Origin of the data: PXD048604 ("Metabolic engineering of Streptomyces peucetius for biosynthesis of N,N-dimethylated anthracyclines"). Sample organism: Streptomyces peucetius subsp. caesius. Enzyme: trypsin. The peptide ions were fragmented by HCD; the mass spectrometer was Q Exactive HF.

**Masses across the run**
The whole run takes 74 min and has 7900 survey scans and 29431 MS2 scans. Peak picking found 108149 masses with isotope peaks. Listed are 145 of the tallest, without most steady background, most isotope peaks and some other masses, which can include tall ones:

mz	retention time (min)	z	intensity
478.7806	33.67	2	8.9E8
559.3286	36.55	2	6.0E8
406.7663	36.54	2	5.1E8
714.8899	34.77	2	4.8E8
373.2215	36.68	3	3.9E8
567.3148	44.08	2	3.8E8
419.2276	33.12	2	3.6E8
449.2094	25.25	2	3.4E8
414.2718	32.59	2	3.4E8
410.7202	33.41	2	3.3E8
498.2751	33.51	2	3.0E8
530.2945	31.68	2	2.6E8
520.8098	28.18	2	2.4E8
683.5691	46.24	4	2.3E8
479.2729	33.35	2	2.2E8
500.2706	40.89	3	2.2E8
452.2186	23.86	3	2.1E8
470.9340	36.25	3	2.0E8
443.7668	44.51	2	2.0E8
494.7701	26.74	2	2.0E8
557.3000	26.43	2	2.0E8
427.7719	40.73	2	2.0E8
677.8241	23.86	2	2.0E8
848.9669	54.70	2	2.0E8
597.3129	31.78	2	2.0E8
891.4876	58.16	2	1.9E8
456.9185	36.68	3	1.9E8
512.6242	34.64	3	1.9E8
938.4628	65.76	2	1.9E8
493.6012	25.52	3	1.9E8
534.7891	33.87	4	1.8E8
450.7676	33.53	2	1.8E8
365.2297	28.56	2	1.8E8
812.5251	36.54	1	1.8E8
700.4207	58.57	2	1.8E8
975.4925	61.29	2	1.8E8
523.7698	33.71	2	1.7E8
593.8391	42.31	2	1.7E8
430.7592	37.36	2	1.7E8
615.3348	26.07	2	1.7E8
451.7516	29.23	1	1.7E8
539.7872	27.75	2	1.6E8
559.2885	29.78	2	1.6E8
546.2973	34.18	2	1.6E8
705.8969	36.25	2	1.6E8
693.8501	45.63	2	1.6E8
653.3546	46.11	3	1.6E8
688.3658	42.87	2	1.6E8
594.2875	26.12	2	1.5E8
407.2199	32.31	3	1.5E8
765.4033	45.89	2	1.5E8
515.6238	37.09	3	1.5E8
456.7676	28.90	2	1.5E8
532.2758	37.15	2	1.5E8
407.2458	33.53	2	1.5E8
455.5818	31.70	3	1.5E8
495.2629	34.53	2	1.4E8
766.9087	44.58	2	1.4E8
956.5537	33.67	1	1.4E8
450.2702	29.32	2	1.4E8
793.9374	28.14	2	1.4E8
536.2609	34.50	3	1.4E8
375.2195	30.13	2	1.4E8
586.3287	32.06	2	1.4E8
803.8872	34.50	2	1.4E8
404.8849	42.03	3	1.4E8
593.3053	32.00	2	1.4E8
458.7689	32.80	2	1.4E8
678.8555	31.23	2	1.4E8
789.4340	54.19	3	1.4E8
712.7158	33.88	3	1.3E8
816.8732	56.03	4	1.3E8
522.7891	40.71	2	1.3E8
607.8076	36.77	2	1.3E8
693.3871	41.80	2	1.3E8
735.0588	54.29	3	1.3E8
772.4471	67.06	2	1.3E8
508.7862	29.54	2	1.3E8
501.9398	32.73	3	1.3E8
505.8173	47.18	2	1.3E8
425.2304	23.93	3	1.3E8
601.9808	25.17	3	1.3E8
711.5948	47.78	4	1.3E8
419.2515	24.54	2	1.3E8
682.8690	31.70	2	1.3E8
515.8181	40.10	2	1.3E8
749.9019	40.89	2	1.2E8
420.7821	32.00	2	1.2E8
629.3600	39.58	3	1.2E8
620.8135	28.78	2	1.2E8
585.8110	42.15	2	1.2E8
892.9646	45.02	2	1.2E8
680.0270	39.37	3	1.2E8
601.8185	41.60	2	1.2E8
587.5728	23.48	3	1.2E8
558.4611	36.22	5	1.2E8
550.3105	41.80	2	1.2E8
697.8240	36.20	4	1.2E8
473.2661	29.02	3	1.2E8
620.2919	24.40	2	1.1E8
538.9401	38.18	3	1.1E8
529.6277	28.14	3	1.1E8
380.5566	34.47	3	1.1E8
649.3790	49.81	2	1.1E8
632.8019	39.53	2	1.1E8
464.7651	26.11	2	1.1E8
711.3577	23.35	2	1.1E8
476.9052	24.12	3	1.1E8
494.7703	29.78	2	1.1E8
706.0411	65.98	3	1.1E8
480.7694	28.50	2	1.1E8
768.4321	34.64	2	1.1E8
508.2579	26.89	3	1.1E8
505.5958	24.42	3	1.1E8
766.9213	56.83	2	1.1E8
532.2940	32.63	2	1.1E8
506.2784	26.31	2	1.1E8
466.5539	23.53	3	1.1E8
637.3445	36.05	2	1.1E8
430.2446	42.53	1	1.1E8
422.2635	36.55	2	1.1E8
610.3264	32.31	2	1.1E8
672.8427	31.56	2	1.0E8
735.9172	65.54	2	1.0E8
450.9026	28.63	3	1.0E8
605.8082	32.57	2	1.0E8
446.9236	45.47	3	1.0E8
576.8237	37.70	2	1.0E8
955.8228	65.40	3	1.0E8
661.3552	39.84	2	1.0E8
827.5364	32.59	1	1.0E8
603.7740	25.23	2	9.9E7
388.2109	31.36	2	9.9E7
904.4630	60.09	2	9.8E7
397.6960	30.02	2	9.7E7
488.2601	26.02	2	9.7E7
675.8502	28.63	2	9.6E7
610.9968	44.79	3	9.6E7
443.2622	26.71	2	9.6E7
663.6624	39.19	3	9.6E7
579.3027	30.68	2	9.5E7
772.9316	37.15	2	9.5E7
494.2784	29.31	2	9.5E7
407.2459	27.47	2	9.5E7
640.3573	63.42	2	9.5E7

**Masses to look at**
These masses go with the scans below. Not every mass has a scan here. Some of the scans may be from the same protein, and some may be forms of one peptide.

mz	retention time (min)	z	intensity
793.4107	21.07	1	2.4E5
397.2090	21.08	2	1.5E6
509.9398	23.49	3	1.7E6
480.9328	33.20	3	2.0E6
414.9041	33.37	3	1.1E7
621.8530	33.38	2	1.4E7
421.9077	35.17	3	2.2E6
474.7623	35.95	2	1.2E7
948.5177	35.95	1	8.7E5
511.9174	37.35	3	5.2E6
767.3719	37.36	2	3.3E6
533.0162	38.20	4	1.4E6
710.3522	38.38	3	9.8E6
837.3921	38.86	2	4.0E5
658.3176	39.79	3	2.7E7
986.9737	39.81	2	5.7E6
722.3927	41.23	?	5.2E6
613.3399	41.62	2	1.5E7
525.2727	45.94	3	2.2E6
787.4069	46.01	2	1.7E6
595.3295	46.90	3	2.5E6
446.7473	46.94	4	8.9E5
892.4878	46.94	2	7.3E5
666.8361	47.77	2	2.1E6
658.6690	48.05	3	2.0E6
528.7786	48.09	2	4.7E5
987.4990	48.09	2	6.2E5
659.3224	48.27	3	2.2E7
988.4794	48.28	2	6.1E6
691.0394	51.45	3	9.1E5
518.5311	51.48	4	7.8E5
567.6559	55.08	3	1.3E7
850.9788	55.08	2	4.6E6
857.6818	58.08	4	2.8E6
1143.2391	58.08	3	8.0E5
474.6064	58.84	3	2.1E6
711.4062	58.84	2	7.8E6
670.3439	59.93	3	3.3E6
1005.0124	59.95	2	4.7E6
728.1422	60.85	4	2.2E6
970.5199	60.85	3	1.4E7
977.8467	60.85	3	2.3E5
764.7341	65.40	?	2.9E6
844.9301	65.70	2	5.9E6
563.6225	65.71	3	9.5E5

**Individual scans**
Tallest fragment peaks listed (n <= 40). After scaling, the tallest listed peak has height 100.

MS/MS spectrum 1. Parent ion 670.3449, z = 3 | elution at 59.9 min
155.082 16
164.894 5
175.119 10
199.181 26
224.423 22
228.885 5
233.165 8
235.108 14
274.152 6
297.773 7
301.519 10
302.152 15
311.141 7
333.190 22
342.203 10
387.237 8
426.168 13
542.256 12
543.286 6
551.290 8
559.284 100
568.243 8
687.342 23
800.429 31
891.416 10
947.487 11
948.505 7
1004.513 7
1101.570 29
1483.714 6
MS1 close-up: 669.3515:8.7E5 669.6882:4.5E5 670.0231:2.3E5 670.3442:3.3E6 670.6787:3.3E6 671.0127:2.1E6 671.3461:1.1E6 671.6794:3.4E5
Peak labels: 175.12 = y1, 333.19 = y3, 559.28 = y5, 687.34 = y6, 800.43 = y7, 947.49 = y8, 1004.51 = y9, 1101.57 = y10, 551.29 = y10++, 342.20 = b3, 542.26 = y5-NH3, 199.18 = a2, 155.08 = int(PG), 235.11 = int(YA), 302.15 = int(PGF), 311.14 = int(FY), 426.17 = int(DFY)
Putative peptide: LLDFYAANPGFIQPESAR (confident, 99%)

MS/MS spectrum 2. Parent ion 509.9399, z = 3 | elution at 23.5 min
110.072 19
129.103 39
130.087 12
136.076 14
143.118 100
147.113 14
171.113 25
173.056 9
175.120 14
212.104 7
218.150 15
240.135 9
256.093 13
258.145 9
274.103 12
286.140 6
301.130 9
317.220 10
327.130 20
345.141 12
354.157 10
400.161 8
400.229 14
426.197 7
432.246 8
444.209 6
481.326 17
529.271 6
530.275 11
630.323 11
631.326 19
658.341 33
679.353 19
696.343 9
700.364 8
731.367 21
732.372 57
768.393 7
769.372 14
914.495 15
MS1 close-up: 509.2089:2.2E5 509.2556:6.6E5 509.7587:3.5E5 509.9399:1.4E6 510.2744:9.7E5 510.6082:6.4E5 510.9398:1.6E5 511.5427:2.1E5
Peak labels: 147.11 = y1, 218.15 = y2, 317.22 = y3, 432.25 = y4, 658.34 = y6, 914.50 = y8, 679.35 = y13++, 171.11 = b2, 286.14 = b3, 444.21 = b5, 129.10 = y1-H2O, 130.09 = y1-NH3, 768.39 = y7-H2O, 769.37 = y7-NH3, 426.20 = b5-H2O, 143.12 = a2, 258.15 = a3, 173.06 = int(DG), 256.09 = int(DGT-H2O), 274.10 = int(DGT), 345.14 = int(DGTA)
Putative peptide: AVDGTAVKQPEDVAK (confident, 99%)

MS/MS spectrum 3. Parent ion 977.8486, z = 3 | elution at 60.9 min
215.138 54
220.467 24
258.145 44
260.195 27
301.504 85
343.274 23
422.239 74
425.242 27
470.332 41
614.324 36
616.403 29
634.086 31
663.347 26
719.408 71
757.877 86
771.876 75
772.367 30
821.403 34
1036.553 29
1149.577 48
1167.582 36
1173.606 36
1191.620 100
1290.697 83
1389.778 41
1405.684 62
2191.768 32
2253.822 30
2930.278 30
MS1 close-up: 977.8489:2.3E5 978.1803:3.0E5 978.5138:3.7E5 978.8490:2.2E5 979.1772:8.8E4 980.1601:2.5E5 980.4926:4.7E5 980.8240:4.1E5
Peak labels: 422.24 = y3, 719.41 = y6, 1191.62 = y11, 1290.70 = y12, 1389.78 = y13, 1173.61 = y21++, 215.14 = b2, 1149.58 = b11, 1405.68 = b13, 771.88 = b14++, 821.40 = b15++, 258.15 = y2-NH3
Putative peptide: ITSGNLAELIDQQHVVGVTTNPSIFQK with a sodium ion in place of a proton (+21.982 Da); the site is not settled (possible, 40%); alternatively anything else (possible, 60%)

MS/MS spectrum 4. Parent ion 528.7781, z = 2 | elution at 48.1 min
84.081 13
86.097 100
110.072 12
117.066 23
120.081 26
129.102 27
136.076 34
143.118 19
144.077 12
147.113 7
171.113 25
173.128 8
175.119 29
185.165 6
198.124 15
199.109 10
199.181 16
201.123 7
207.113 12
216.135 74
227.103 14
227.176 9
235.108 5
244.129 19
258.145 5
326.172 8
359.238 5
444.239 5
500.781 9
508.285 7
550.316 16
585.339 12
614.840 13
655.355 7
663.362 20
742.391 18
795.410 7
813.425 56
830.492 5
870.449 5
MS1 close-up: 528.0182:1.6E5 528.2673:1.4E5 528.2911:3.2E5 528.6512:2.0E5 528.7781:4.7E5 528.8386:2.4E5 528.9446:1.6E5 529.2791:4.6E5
Peak labels: 175.12 = y1, 508.29 = y4, 655.36 = y5, 742.39 = y6, 813.43 = y7, 244.13 = b2, 795.41 = b7, 117.07 = a1, 216.14 = a2, 258.15 = int(VAS), 120.08 = imm. F
Putative peptide: (cam)-SVASFFVSR (possible, 50%); alternatively anything else (possible, 50%)

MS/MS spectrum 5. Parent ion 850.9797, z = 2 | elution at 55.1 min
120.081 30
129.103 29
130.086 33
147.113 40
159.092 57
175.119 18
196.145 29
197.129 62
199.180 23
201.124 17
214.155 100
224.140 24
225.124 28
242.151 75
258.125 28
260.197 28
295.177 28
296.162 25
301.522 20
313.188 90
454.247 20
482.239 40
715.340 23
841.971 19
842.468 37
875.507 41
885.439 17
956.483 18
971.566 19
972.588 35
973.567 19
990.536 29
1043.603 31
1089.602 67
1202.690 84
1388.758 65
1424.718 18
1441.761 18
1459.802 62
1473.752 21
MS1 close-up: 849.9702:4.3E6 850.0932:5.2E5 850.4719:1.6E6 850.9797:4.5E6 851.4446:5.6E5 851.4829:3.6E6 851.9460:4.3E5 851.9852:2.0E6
Peak labels: 147.11 = y1, 260.20 = y2, 875.51 = y7, 990.54 = y8, 1089.60 = y9, 1202.69 = y10, 1388.76 = y11, 1459.80 = y12, 242.15 = b2, 313.19 = b3, 1441.76 = b12, 129.10 = y1-H2O, 130.09 = y1-NH3, 224.14 = b2-H2O, 225.12 = b2-NH3, 295.18 = b3-H2O, 296.16 = b3-NH3, 482.24 = b4-NH3, 1424.72 = b12-NH3, 214.16 = a2, 841.97 = prec-H2O++, 842.47 = prec-NH3++, 258.13 = int(AW), 120.08 = imm. F, 159.09 = imm. W
Putative peptide: QLAWLVDRPNTFIK (confident, 99%)

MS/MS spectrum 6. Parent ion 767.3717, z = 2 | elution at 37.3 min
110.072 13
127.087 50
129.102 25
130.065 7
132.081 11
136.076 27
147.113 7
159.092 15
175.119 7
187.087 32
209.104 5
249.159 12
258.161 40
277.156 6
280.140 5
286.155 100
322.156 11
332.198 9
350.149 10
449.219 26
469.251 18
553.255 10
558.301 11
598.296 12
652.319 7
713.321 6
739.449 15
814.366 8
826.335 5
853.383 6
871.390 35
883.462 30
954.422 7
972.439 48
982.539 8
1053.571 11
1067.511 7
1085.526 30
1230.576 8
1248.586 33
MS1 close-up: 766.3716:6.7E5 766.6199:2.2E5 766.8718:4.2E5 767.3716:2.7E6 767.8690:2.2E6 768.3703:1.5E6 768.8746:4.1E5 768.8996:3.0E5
Peak labels: 147.11 = y1, 469.25 = y4, 598.30 = y5, 713.32 = y6, 814.37 = y7, 871.39 = y8, 972.44 = y9, 1085.53 = y10, 1248.59 = y11, 286.16 = b2, 449.22 = b3, 129.10 = y1-H2O, 853.38 = y8-H2O, 954.42 = y9-H2O, 1067.51 = y10-H2O, 1230.58 = y11-H2O, 258.16 = a2, 249.16 = int(YL-CO), 277.16 = int(YL), 322.16 = int(WY-CO), 350.15 = int(WY), 110.07 = imm. H, 136.08 = imm. Y, 159.09 = imm. W
Putative peptide: VWYLTGTDEHGQK (confident, 99%)
Probable co-eluting peptide: SWAHAVPLDGGPATR, charge 2, m/z 767.89; its peaks: 175.12 = y1, 553.26 = b5, 558.30 = y6, 652.32 = b6, 883.46 = y9, 1053.57 = y11

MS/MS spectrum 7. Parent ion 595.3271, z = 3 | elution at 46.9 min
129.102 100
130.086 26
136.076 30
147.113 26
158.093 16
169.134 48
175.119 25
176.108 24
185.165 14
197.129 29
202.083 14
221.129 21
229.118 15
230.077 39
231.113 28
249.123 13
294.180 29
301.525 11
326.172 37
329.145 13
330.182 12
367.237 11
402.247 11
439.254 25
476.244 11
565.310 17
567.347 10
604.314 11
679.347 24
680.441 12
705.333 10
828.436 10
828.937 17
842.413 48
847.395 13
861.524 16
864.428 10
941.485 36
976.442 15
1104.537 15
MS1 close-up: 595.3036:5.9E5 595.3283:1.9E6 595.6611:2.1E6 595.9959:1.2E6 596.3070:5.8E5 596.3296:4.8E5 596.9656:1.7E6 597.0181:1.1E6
Peak labels: 147.11 = y1, 294.18 = y2, 221.13 = y3++, 604.31 = y4, 847.40 = y6, 976.44 = y7, 1104.54 = y8, 828.44 = y13++, 567.35 = b5, 680.44 = b6, 129.10 = y1-H2O, 130.09 = y1-NH3, 326.17 = int(PVE), 439.25 = int(PVEI), 136.08 = imm. Y, 828.94 = y13++ 13C
Putative peptide: KPVEILKEENYFFK (confident, 99%)

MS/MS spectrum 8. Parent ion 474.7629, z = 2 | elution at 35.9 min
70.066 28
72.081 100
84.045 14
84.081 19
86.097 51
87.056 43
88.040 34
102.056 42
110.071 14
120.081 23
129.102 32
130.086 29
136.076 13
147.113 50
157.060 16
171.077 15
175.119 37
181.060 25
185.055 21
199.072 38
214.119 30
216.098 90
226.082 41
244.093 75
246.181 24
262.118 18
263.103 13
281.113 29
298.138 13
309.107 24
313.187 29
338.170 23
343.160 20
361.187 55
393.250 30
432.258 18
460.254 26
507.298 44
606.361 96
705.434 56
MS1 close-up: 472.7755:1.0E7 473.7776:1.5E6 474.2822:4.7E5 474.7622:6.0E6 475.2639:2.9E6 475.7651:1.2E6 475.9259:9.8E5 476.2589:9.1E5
Peak labels: 147.11 = y1, 246.18 = y2, 393.25 = y3, 507.30 = y4, 606.36 = y5, 705.43 = y6, 244.09 = b2, 343.16 = b3, 129.10 = y1-H2O, 130.09 = y1-NH3, 226.08 = b2-H2O, 87.06 = a1, 216.10 = a2, 214.12 = int(VN), 262.12 = int(NF), 313.19 = int(VVN), 361.19 = int(VNF), 460.25 = int(VVNF), 72.08 = imm. V, 84.05 = imm. E-H2O, 84.08 = imm. K-NH3, 102.06 = imm. E, 120.08 = imm. F
Putative peptide: NEVVNFVK (confident, 99%)

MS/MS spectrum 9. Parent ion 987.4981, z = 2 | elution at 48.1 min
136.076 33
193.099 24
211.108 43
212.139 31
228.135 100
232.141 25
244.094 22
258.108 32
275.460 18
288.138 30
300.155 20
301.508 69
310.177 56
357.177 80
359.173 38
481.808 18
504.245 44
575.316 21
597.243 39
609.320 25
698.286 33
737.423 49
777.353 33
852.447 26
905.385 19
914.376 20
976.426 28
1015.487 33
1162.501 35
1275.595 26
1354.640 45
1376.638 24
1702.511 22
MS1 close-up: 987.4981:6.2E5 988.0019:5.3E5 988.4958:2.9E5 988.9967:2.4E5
Peak labels: 310.18 = y2, 609.32 = y5, 737.42 = y6, 852.45 = y7, 228.14 = b2, 357.18 = b3, 504.25 = b4, 1354.64 = y11-NH3, 211.11 = b2-NH3, 244.09 = int(QD), 258.11 = int(QE), 300.16 = int(GEI), 136.08 = imm. Y
Putative peptide: VQEFVQDLYDKGEIYK (probable, 90%)

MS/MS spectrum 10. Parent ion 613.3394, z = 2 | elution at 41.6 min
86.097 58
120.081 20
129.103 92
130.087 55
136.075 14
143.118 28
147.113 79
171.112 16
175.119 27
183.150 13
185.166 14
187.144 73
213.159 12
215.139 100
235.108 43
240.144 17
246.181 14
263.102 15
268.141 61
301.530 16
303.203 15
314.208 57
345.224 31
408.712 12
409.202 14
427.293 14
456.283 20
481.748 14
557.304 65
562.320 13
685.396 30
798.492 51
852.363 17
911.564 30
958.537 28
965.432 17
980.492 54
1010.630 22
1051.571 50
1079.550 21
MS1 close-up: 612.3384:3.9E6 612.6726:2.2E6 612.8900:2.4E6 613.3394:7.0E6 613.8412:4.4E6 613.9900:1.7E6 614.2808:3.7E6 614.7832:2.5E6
Peak labels: 147.11 = y1, 246.18 = y2, 303.20 = y3, 562.32 = y6, 958.54 = y9, 268.14 = b2, 980.49 = b9, 1079.55 = b10, 129.10 = y1-H2O, 130.09 = y1-NH3, 481.75 = b9-H2O++, 240.14 = a2, 1051.57 = a10, 86.10 = imm. L/I
Putative peptide: (pyro)-QRPLWASTGVK (confident, 99%)
Probable co-eluting peptide: TLVLLKPDAVR, charge 2, m/z 612.89; its peaks: 175.12 = y1, 215.14 = b2, 314.21 = b3, 345.22 = y3, 427.29 = b4, 557.30 = y5, 685.40 = y6, 911.56 = y8, 1010.63 = y9

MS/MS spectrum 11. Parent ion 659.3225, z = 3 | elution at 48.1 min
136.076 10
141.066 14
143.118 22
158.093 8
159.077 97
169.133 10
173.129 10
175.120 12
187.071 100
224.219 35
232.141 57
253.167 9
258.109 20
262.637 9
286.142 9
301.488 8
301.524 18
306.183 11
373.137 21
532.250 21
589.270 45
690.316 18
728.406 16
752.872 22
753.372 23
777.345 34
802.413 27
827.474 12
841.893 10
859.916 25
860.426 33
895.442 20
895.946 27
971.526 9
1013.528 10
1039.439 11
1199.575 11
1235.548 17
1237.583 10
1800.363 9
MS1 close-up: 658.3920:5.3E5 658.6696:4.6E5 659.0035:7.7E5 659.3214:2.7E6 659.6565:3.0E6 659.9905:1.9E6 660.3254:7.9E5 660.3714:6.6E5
Peak labels: 175.12 = y1, 232.14 = y2, 532.25 = y5, 589.27 = y6, 690.32 = y7, 777.35 = y8, 1039.44 = y10, 1235.55 = y12, 752.87 = y14++, 802.41 = y15++, 859.92 = y16++, 895.44 = y17++, 187.07 = b2, 258.11 = b3, 373.14 = b4, 158.09 = y1-NH3, 159.08 = a2, 286.14 = int(ADV), 753.37 = y14++ 13C, 860.43 = y16++ 13C, 895.95 = y17++ 13C
Putative peptide: DAADVLRPVFDSTGGQDGR (confident, 99%)

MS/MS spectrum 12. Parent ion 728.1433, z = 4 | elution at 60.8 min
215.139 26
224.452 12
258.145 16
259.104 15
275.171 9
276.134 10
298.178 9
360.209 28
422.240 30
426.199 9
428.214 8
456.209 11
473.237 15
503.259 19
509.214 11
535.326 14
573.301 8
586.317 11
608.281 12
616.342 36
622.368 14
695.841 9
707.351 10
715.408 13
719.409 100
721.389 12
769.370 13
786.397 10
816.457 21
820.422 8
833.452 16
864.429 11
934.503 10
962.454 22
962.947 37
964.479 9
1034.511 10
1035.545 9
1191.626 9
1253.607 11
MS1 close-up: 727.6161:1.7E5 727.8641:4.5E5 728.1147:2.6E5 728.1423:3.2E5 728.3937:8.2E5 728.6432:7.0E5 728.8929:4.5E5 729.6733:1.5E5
Peak labels: 275.17 = y2, 422.24 = y3, 535.33 = y4, 719.41 = y6, 360.21 = y6++, 833.45 = y7, 934.50 = y8, 1035.55 = y9, 1191.63 = y11, 215.14 = b2, 473.24 = b5, 586.32 = b6, 786.40 = b8, 258.15 = y2-NH3, 456.21 = b5-NH3, 769.37 = b8-NH3, 259.10 = int(SGN), 276.13 = int(FQ), 298.18 = int(PSI), 428.21 = int(NLAE), 509.21 = int(DQQH), 573.30 = int(PSIFQ)
Putative peptide: ITSGNLAELIDQQHVVGVTTNPSIFQK (confident, 99%)

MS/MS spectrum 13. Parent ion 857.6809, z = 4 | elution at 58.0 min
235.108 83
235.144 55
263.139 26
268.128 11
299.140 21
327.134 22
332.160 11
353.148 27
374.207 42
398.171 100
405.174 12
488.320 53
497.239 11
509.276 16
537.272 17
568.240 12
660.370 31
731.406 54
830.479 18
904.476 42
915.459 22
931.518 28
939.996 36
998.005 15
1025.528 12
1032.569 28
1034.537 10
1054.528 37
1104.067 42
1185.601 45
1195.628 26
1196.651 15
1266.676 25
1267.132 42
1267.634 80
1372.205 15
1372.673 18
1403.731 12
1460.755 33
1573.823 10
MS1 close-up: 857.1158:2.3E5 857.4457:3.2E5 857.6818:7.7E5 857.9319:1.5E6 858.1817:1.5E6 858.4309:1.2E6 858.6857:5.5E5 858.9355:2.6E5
Peak labels: 488.32 = y4, 660.37 = y6, 731.41 = y7, 830.48 = y8, 931.52 = y9, 1032.57 = y10, 1195.63 = y11, 1266.68 = y12, 1403.73 = y13, 1460.76 = y14, 1573.82 = y15, 904.48 = y17++, 940.00 = y18++, 1054.53 = y20++, 1104.07 = y21++, 1185.60 = y22++, 1267.13 = y23++, 1372.21 = y25++, 235.11 = b2, 398.17 = b3, 497.24 = b4, 235.14 = int(YV-CO), 263.14 = int(YV), 299.14 = int(YY-CO), 327.13 = int(YY), 374.21 = int(PIY), 537.27 = int(PIYY), 1267.63 = y23++ 13C
Putative peptide: AYYVSTPIYYVNDAPHLGHAYTTVAGDVLTR (confident, 99%)

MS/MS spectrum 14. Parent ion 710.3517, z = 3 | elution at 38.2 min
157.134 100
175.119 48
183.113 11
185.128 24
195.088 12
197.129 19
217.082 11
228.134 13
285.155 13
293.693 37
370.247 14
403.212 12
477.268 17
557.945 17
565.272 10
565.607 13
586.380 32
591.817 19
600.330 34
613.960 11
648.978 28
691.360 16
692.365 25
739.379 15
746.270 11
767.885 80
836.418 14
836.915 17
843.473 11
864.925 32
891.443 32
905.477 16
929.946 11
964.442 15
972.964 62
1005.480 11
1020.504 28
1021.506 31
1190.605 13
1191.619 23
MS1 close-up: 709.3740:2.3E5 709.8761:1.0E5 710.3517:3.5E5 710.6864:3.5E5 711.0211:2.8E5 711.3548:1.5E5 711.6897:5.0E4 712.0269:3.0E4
Peak labels: 175.12 = y1, 586.38 = y5, 293.69 = y5++, 600.33 = y10++, 739.38 = y12++, 767.89 = y13++, 836.42 = y14++, 864.93 = y15++, 972.96 = y17++, 648.98 = y17+++, 185.13 = b2, 591.82 = y10-NH3++, 964.44 = y17-NH3++, 1020.50 = y18-H2O++, 157.13 = a2, 195.09 = int(GH), 217.08 = int(SE), 836.92 = y14++ 13C
Putative peptide: AISEGHGYDQQLEDLAARR (probable, 90%)
Probable co-eluting peptide: AGVGLDNVDVSAATK, charge 2, m/z 708.87; its peaks: 228.13 = b3, 285.16 = b4, 477.27 = y5, 691.36 = y7

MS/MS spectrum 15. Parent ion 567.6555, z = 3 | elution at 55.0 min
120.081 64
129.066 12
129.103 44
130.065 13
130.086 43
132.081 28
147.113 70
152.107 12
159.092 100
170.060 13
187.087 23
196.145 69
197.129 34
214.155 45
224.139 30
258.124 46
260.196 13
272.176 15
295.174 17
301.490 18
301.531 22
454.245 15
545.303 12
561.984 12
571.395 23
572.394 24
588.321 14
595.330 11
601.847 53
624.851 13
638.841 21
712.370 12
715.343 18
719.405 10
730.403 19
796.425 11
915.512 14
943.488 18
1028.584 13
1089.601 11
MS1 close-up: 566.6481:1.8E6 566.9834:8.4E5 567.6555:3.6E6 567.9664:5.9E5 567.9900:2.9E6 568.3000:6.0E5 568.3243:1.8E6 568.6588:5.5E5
The same neutral mass as scan 5, at another charge and at about the same time. Shared peaks include scan 5's y1, y2 and y9.
Peak labels: 147.11 = y1, 260.20 = y2, 719.41 = y6, 1089.60 = y9, 545.30 = y9++, 601.85 = y10++, 730.40 = y12++, 129.10 = y1-H2O, 130.09 = y1-NH3, 224.14 = b2-H2O, 295.17 = b3-H2O, 588.32 = b10-H2O++, 638.84 = b11-H2O++, 712.37 = b12-H2O++, 214.16 = a2, 258.12 = int(AW), 120.08 = imm. F, 159.09 = imm. W
Putative peptide: QLAWLVDRPNTFIK (probable, 90%)

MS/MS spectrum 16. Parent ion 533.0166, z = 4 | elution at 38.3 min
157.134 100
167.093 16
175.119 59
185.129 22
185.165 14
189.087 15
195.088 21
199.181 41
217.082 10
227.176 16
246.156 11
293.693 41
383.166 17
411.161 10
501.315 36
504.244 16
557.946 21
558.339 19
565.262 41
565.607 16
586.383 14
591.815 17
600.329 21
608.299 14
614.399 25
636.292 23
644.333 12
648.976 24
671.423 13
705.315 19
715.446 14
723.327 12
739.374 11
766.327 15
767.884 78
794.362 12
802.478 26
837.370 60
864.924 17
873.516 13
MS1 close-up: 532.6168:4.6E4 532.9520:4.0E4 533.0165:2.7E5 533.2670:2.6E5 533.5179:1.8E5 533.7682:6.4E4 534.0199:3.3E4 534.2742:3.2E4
The same neutral mass as scan 14, at another charge and at about the same time. Shared peaks include scan 14's y1, y5, y5++, y10++, y12++, y13++, y15++ and y17+++.
Peak labels: 175.12 = y1, 586.38 = y5, 293.69 = y5++, 600.33 = y10++, 739.37 = y12++, 767.88 = y13++, 557.95 = y14+++, 864.92 = y15++, 648.98 = y17+++, 185.13 = b2, 591.82 = y10-NH3++, 157.13 = a2, 167.09 = int(GH-CO), 189.09 = int(SE-CO), 195.09 = int(GH), 217.08 = int(SE), 411.16 = int(SEGH)
Putative peptide: AISEGHGYDQQLEDLAARR (probable, 90%)

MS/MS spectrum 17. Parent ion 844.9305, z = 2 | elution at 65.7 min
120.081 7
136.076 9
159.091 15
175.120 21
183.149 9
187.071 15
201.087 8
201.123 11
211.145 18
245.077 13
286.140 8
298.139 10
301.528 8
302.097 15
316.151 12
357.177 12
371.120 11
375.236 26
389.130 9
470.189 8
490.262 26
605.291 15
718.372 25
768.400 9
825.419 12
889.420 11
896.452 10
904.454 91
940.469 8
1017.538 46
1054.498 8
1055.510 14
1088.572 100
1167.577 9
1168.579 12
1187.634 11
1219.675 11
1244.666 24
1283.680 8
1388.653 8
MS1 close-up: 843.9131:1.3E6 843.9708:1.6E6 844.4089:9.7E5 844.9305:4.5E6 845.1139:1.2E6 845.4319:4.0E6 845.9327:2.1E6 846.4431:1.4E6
Peak labels: 175.12 = y1, 375.24 = y3, 490.26 = y4, 605.29 = y5, 718.37 = y6, 904.45 = y7, 1017.54 = y8, 1088.57 = y9, 1187.63 = y10, 1244.67 = y11, 201.12 = b2, 316.15 = b3, 298.14 = b3-H2O, 187.07 = int(EG), 245.08 = int(DE), 286.14 = int(EGV), 302.10 = int(DEG), 357.18 = int(EGVA), 389.13 = int(SDEG), 159.09 = imm. W
Putative peptide: LSDEGVAIWLDDLSR (confident, 99%)

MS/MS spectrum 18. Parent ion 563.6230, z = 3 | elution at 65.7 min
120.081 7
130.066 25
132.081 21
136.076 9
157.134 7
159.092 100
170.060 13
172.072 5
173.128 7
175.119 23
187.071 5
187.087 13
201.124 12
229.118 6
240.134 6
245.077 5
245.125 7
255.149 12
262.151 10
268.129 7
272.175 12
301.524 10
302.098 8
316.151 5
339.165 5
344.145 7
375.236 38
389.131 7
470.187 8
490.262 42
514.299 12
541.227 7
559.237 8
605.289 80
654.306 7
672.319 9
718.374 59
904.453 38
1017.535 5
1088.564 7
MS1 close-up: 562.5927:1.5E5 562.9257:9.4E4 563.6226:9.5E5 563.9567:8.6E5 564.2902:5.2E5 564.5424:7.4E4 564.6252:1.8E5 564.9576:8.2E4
Same neutral mass as scan 17, at another charge and at about the same time. Shared peaks include scan 17's y1, y3, y4, y5, y6, y7, y8 and y9.
Peak labels: 175.12 = y1, 262.15 = y2, 375.24 = y3, 490.26 = y4, 605.29 = y5, 718.37 = y6, 904.45 = y7, 1017.54 = y8, 1088.56 = y9, 201.12 = b2, 316.15 = b3, 672.32 = b7, 245.13 = y2-NH3, 654.31 = b7-H2O, 173.13 = a2, 187.07 = int(EG), 229.12 = int(LD), 245.08 = int(DE), 302.10 = int(DEG), 344.15 = int(LDD), 389.13 = int(SDEG), 159.09 = imm. W
Putative peptide: LSDEGVAIWLDDLSR (confident, 99%)

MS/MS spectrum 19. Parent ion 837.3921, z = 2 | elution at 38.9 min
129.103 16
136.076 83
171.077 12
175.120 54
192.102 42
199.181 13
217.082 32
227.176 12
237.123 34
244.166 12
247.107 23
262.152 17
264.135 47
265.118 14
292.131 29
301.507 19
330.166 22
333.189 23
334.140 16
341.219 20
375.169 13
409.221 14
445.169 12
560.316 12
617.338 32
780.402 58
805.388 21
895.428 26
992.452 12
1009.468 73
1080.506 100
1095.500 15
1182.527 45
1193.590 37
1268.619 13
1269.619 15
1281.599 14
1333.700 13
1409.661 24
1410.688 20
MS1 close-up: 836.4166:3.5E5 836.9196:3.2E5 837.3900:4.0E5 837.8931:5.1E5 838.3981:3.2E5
Peak labels: 175.12 = y1, 262.15 = y2, 333.19 = y3, 560.32 = y5, 617.34 = y6, 780.40 = y7, 895.43 = y8, 1009.47 = y9, 1080.51 = y10, 1193.59 = y11, 1409.66 = y13, 265.12 = b2, 992.45 = y9-NH3, 247.11 = b2-H2O, 334.14 = b3-H2O, 237.12 = a2, 217.08 = int(SE), 330.17 = int(SEL), 136.08 = imm. Y
Putative peptide: YTSELANDYGNLASR (confident, 99%)

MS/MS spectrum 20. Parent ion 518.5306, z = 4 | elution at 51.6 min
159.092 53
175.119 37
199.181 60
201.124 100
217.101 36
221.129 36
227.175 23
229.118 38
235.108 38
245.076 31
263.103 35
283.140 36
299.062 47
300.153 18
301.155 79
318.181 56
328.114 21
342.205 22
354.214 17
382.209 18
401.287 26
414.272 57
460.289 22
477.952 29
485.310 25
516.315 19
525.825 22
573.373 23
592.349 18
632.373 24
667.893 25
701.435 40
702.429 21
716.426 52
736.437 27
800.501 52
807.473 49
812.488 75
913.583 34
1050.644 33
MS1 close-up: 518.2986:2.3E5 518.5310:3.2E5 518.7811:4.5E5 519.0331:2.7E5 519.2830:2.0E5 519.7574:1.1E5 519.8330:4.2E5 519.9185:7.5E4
Peak labels: 175.12 = y1, 401.29 = y3, 516.32 = y4, 701.44 = y6, 800.50 = y7, 913.58 = y8, 1050.64 = y9, 525.83 = y9++, 667.89 = y12++, 716.43 = y13++, 477.95 = y13+++, 263.10 = b2, 235.11 = a2, 283.14 = int(PAN), 342.21 = int(DIL), 382.21 = int(PANV)
Putative peptide: FDETFPANVHLVGKDILR (confident, 99%)

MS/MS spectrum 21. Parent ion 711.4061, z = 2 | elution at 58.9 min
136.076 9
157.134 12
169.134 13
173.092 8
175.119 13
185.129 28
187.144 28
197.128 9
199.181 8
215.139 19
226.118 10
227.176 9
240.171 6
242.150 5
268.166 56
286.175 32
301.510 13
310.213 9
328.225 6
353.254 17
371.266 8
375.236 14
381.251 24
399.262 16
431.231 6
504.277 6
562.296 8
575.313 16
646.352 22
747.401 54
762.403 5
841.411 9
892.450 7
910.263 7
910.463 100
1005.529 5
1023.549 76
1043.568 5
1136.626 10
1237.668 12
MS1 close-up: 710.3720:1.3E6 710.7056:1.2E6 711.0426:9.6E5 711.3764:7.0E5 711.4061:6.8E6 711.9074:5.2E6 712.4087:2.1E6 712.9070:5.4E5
Peak labels: 175.12 = y1, 375.24 = y3, 504.28 = y4, 575.31 = y5, 646.35 = y6, 747.40 = y7, 910.46 = y8, 1023.55 = y9, 1136.63 = y10, 1237.67 = y11, 185.13 = b2, 286.18 = b3, 399.26 = b4, 892.45 = y8-H2O, 1005.53 = y9-H2O, 268.17 = b3-H2O, 381.25 = b4-H2O, 157.13 = a2, 371.27 = a4, 173.09 = int(AT), 187.14 = int(TI-CO), 197.13 = int(TI-H2O), 199.18 = int(IL-CO), 215.14 = int(TI), 227.18 = int(IL), 310.21 = int(TIL-H2O), 328.23 = int(TIL), 136.08 = imm. Y
Putative peptide: LATILYTAAESLR (confident, 99%)

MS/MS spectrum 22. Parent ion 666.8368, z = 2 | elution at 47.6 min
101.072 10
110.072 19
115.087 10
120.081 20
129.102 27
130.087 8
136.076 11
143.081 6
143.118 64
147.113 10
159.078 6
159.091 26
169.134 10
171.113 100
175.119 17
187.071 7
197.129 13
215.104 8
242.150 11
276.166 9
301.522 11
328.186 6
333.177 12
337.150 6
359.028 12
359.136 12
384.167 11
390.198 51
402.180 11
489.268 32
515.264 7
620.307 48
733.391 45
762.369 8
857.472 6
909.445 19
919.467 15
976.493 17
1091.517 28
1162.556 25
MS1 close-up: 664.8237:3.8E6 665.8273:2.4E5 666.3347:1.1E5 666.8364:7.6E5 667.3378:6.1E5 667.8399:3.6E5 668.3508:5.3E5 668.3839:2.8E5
Peak labels: 147.11 = y1, 333.18 = y3, 390.20 = y4, 489.27 = y5, 620.31 = y6, 733.39 = y7, 919.47 = y8, 976.49 = y9, 1091.52 = y10, 1162.56 = y11, 171.11 = b2, 242.15 = b3, 129.10 = y1-H2O, 130.09 = y1-NH3, 143.12 = a2, 115.09 = int(AA-CO), 143.08 = int(AA), 187.07 = int(AN(deam)), 359.14 = int(N(deam)GW), 159.09 = imm. W
Putative peptide: VAAN(deam)GWLMVGGEK (confident, 99%)

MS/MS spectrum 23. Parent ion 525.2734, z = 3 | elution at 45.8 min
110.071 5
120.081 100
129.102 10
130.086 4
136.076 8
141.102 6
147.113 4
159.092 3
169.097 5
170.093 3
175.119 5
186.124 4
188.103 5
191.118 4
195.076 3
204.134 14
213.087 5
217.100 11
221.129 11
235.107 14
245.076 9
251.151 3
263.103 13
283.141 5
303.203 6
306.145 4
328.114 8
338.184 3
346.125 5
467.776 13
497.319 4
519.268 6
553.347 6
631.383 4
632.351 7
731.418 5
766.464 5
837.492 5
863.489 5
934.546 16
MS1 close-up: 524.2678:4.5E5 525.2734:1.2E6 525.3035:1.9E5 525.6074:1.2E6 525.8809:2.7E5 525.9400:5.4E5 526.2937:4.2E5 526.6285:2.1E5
Compared with scan 20, this peptide measures about 497.29 Da lighter. Shared peaks include scan 20's b2. Moved by the same mass, divided by the ion's charge: scan 20's y6 to 204.13 (y2 here), y7 to 303.20 (y3 here), y9 to 553.35 (y5 here), y13++ to 467.78 (y9++ here).
Peak labels: 147.11 = y1, 204.13 = y2, 303.20 = y3, 553.35 = y5, 766.46 = y7, 837.49 = y8, 934.55 = y9, 467.78 = y9++, 263.10 = b2, 129.10 = y1-H2O, 130.09 = y1-NH3, 186.12 = y2-H2O, 235.11 = a2, 519.27 = prec-H2O+++, 141.10 = int(PA-CO), 169.10 = int(PA), 245.08 = int(DE), 251.15 = int(HL), 283.14 = int(PAN), 328.11 = int(DET-H2O), 346.13 = int(DET), 632.35 = int(PANVHL), 110.07 = imm. H, 120.08 = imm. F
Putative peptide: FDETFPANVHLVGK (confident, 99%)

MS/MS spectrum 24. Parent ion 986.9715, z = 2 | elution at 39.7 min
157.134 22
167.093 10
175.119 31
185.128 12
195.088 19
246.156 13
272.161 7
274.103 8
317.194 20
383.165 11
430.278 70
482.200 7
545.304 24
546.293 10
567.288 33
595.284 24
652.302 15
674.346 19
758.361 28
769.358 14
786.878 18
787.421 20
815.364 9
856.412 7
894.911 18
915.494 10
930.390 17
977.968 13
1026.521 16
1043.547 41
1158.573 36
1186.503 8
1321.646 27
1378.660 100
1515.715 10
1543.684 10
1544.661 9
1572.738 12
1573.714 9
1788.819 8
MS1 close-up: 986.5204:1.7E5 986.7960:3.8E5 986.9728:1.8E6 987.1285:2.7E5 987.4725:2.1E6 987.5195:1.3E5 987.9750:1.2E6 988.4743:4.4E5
Relative to scan 14, this peptide measures about 156.10 Da lighter. Shared peaks include that scan's b2 and y1. Moved by the same mass, divided by the ion's charge: that scan's y5 to 430.28 (y4 here), y14++ to 758.36 (y13++ here), y15++ to 786.88 (y14++ here), y17++ to 894.91 (y16++ here).
Peak labels: 175.12 = y1, 246.16 = y2, 317.19 = y3, 430.28 = y4, 545.30 = y5, 674.35 = y6, 787.42 = y7, 915.49 = y8, 1043.55 = y9, 1158.57 = y10, 1321.65 = y11, 1378.66 = y12, 1515.72 = y13, 758.36 = y13++, 1572.74 = y14, 786.88 = y14++, 1788.82 = y16, 894.91 = y16++, 185.13 = b2, 272.16 = b3, 595.28 = b6, 652.30 = b7, 815.36 = b8, 930.39 = b9, 1186.50 = b11, 1543.68 = b14, 1026.52 = y9-NH3, 157.13 = a2, 567.29 = a6, 977.97 = prec-H2O++, 167.09 = int(GH-CO), 195.09 = int(GH), 274.10 = int(SEG)
Putative peptide: AISEGHGYDQQLEDLAAR (confident, 99%)

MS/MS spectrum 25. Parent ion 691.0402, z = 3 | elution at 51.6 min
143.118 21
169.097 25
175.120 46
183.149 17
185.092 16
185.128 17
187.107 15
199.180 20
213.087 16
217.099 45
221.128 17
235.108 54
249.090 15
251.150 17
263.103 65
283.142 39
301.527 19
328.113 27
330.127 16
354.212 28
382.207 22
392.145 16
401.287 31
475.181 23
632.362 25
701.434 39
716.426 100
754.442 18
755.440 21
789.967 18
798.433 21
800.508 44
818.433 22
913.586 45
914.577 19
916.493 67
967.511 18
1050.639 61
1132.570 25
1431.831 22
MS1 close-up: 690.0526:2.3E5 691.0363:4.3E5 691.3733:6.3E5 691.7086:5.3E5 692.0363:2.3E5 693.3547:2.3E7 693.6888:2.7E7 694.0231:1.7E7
Same neutral mass as scan 20, at another charge and at about the same time. The peaks in common include that scan's b2, y1, y3, y6, y7, y8, y9 and y13++.
Peak labels: 175.12 = y1, 401.29 = y3, 701.43 = y6, 800.51 = y7, 913.59 = y8, 1050.64 = y9, 1431.83 = y13, 716.43 = y13++, 789.97 = y14++, 263.10 = b2, 392.15 = b3, 475.18 = b4-H2O, 235.11 = a2, 169.10 = int(PA), 251.15 = int(HL), 283.14 = int(PAN), 382.21 = int(PANV)
Putative peptide: FDETFPANVHLVGKDILR (confident, 99%)

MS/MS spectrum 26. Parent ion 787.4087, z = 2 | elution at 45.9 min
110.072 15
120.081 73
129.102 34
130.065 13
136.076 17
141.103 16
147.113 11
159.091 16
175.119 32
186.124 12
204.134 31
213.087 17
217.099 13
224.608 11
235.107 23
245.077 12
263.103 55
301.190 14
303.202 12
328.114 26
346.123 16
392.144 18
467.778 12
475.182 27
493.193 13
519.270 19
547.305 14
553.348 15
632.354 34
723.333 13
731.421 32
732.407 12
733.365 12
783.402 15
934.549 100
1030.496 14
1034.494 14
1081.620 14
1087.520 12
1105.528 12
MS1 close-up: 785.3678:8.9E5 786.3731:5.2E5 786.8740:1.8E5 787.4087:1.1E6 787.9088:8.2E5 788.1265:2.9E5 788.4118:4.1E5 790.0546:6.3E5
Same neutral mass as scan 23, at another charge and at about the same time. Recurring here: scan 23's b2, y1, y2, y3, y5, y9 and y9++.
Peak labels: 147.11 = y1, 204.13 = y2, 303.20 = y3, 553.35 = y5, 934.55 = y9, 467.78 = y9++, 1081.62 = y10, 263.10 = b2, 392.14 = b3, 493.19 = b4, 129.10 = y1-H2O, 186.12 = y2-H2O, 475.18 = b4-H2O, 235.11 = a2, 245.08 = int(DE), 328.11 = int(DET-H2O), 346.12 = int(DET), 519.27 = int(PANVH), 632.35 = int(PANVHL), 110.07 = imm. H, 120.08 = imm. F
Putative peptide: FDETFPANVHLVGK (confident, 99%)

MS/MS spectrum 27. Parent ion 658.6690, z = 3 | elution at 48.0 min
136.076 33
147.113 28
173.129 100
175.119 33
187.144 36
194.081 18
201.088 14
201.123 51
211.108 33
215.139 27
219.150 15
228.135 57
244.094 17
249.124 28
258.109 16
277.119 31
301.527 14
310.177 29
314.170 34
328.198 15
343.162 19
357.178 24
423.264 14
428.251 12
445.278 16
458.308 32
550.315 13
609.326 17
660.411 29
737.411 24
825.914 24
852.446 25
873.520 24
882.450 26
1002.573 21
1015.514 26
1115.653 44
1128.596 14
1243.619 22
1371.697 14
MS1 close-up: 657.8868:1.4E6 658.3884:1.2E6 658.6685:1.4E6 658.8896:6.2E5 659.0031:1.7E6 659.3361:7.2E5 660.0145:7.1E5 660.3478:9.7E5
Same neutral mass as scan 9, in a different charge state and at about the same time. The peaks in common include that scan's b2, b3, y2, y5, y6 and y7.
Peak labels: 147.11 = y1, 310.18 = y2, 423.26 = y3, 609.33 = y5, 737.41 = y6, 852.45 = y7, 1015.51 = y8, 1128.60 = y9, 1243.62 = y10, 1371.70 = y11, 228.14 = b2, 357.18 = b3, 211.11 = b2-NH3, 343.16 = int(VQD), 428.25 = int(KGEI), 136.08 = imm. Y
Putative peptide: VQEFVQDLYDKGEIYK (confident, 99%)

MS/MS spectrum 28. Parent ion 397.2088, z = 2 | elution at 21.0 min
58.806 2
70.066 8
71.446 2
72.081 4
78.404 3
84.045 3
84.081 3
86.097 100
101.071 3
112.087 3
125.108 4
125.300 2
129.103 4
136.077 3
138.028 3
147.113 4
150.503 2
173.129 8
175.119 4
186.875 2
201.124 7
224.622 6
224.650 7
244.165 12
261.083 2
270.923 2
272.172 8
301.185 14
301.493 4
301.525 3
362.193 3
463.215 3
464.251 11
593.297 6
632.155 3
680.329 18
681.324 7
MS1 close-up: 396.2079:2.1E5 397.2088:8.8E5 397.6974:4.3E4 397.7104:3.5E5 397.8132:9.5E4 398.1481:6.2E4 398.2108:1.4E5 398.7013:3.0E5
Peak labels: 147.11 = y1, 244.17 = y2, 301.19 = y3, 464.25 = y4, 593.30 = y5, 680.33 = y6, 201.12 = b2, 129.10 = y1-H2O, 173.13 = a2, 70.07 = imm. P, 84.05 = imm. E-H2O, 84.08 = imm. K-NH3, 86.10 = imm. L/I, 136.08 = imm. Y
Putative peptide: LSEYGPK (confident, 99%)

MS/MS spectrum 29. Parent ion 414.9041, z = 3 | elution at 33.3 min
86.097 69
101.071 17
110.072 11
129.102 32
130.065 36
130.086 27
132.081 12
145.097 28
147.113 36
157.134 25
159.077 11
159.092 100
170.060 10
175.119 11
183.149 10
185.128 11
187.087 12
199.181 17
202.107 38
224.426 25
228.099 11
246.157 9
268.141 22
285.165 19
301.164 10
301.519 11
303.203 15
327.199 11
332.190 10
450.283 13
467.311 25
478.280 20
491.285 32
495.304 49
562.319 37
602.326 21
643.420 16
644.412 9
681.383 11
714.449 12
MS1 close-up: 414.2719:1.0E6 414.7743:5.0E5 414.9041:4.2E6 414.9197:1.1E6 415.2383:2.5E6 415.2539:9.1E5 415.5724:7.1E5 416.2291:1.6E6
Against scan 10, this peptide measures about 17.03 Da heavier. Recurring here: that scan's y1, y3 and y6. Moved by the same mass: that scan's b2 to 285.17.
Peak labels: 147.11 = y1, 303.20 = y3, 491.29 = y5, 562.32 = y6, 285.17 = b2, 495.30 = b4, 681.38 = b5, 129.10 = y1-H2O, 130.09 = y1-NH3, 268.14 = b2-NH3, 478.28 = b4-NH3, 332.19 = b5-H2O++, 101.07 = a1, 467.31 = a4, 159.08 = int(AS), 86.10 = imm. L/I, 159.09 = imm. W
Putative peptide: QRPLWASTGVK (confident, 99%)

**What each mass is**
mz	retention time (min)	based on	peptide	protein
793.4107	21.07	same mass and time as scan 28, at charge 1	LSEYGPK	metG
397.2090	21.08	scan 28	LSEYGPK	metG
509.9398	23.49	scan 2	AVDGTAVKQPEDVAK	-
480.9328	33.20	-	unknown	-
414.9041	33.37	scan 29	QRPLWASTGVK	tal
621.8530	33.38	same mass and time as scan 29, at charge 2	QRPLWASTGVK	tal
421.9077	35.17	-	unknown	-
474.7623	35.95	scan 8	NEVVNFVK	metG
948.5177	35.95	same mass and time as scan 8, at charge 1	NEVVNFVK	metG
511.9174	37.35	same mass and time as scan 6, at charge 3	VWYLTGTDEHGQK	metG
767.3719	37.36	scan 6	VWYLTGTDEHGQK	metG
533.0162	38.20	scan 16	AISEGHGYDQQLEDLAARR	tal
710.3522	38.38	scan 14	AISEGHGYDQQLEDLAARR	tal
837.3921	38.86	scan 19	YTSELANDYGNLASR	metG
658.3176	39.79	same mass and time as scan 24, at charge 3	AISEGHGYDQQLEDLAAR	tal
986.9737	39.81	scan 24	AISEGHGYDQQLEDLAAR	tal
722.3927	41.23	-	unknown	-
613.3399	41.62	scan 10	(pyro)-QRPLWASTGVK	tal
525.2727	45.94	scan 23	FDETFPANVHLVGK	metG
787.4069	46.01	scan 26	FDETFPANVHLVGK	metG
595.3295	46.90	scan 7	KPVEILKEENYFFK	metG
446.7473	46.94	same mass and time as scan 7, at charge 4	KPVEILKEENYFFK	metG
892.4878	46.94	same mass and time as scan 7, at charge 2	KPVEILKEENYFFK	metG
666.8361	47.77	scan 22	VAAN(deam)GWLMVGGEK	metG
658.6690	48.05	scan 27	VQEFVQDLYDKGEIYK	metG
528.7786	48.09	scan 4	(cam)-SVASFFVSR (uncertain)	tal, if the peptide is right
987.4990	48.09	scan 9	VQEFVQDLYDKGEIYK	metG
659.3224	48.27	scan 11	DAADVLRPVFDSTGGQDGR	tal
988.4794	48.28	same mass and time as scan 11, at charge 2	DAADVLRPVFDSTGGQDGR	tal
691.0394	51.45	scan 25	FDETFPANVHLVGKDILR	metG
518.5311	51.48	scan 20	FDETFPANVHLVGKDILR	metG
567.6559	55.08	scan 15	QLAWLVDRPNTFIK	tal
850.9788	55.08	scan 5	QLAWLVDRPNTFIK	tal
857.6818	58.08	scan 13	AYYVSTPIYYVNDAPHLGHAYTTVAGDVLTR	metG
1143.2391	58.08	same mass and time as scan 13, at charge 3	AYYVSTPIYYVNDAPHLGHAYTTVAGDVLTR	metG
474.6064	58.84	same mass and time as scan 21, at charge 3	LATILYTAAESLR	metG
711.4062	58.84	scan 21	LATILYTAAESLR	metG
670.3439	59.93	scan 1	LLDFYAANPGFIQPESAR	metG
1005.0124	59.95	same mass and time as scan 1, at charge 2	LLDFYAANPGFIQPESAR	metG
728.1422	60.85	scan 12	ITSGNLAELIDQQHVVGVTTNPSIFQK	tal
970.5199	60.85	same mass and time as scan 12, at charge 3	ITSGNLAELIDQQHVVGVTTNPSIFQK	tal
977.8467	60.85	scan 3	ITSGNLAELIDQQHVVGVTTNPSIFQK with a sodium ion in place of a proton (+21.982 Da); the site is not settled (only a guess)	tal, if the peptide is right
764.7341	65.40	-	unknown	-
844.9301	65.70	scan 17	LSDEGVAIWLDDLSR	tal
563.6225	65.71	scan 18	LSDEGVAIWLDDLSR	tal

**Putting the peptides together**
- Scans 1, 6, 7, 8, 9, 13, 19, 20, 21, 22, 23, 25, 26, 27 and 28: 12 peptides of Methionine--tRNA ligase (metG, A0ABY6I8N3). These scans cover residues 13-43, 52-64, 114-129, 164-210, 260-277, 298-310, 358-372 and 457-469 of its 535 residues.
- Scans 5, 10, 11, 12, 14, 15, 16, 17, 18, 24 and 29: 7 peptides of Transaldolase (tal, A0ABY6I3E7). These scans cover residues 8-22, 25-70, 87-105, 127-140 and 262-272 of its 372 residues. Scans 3 and 4 may belong here too.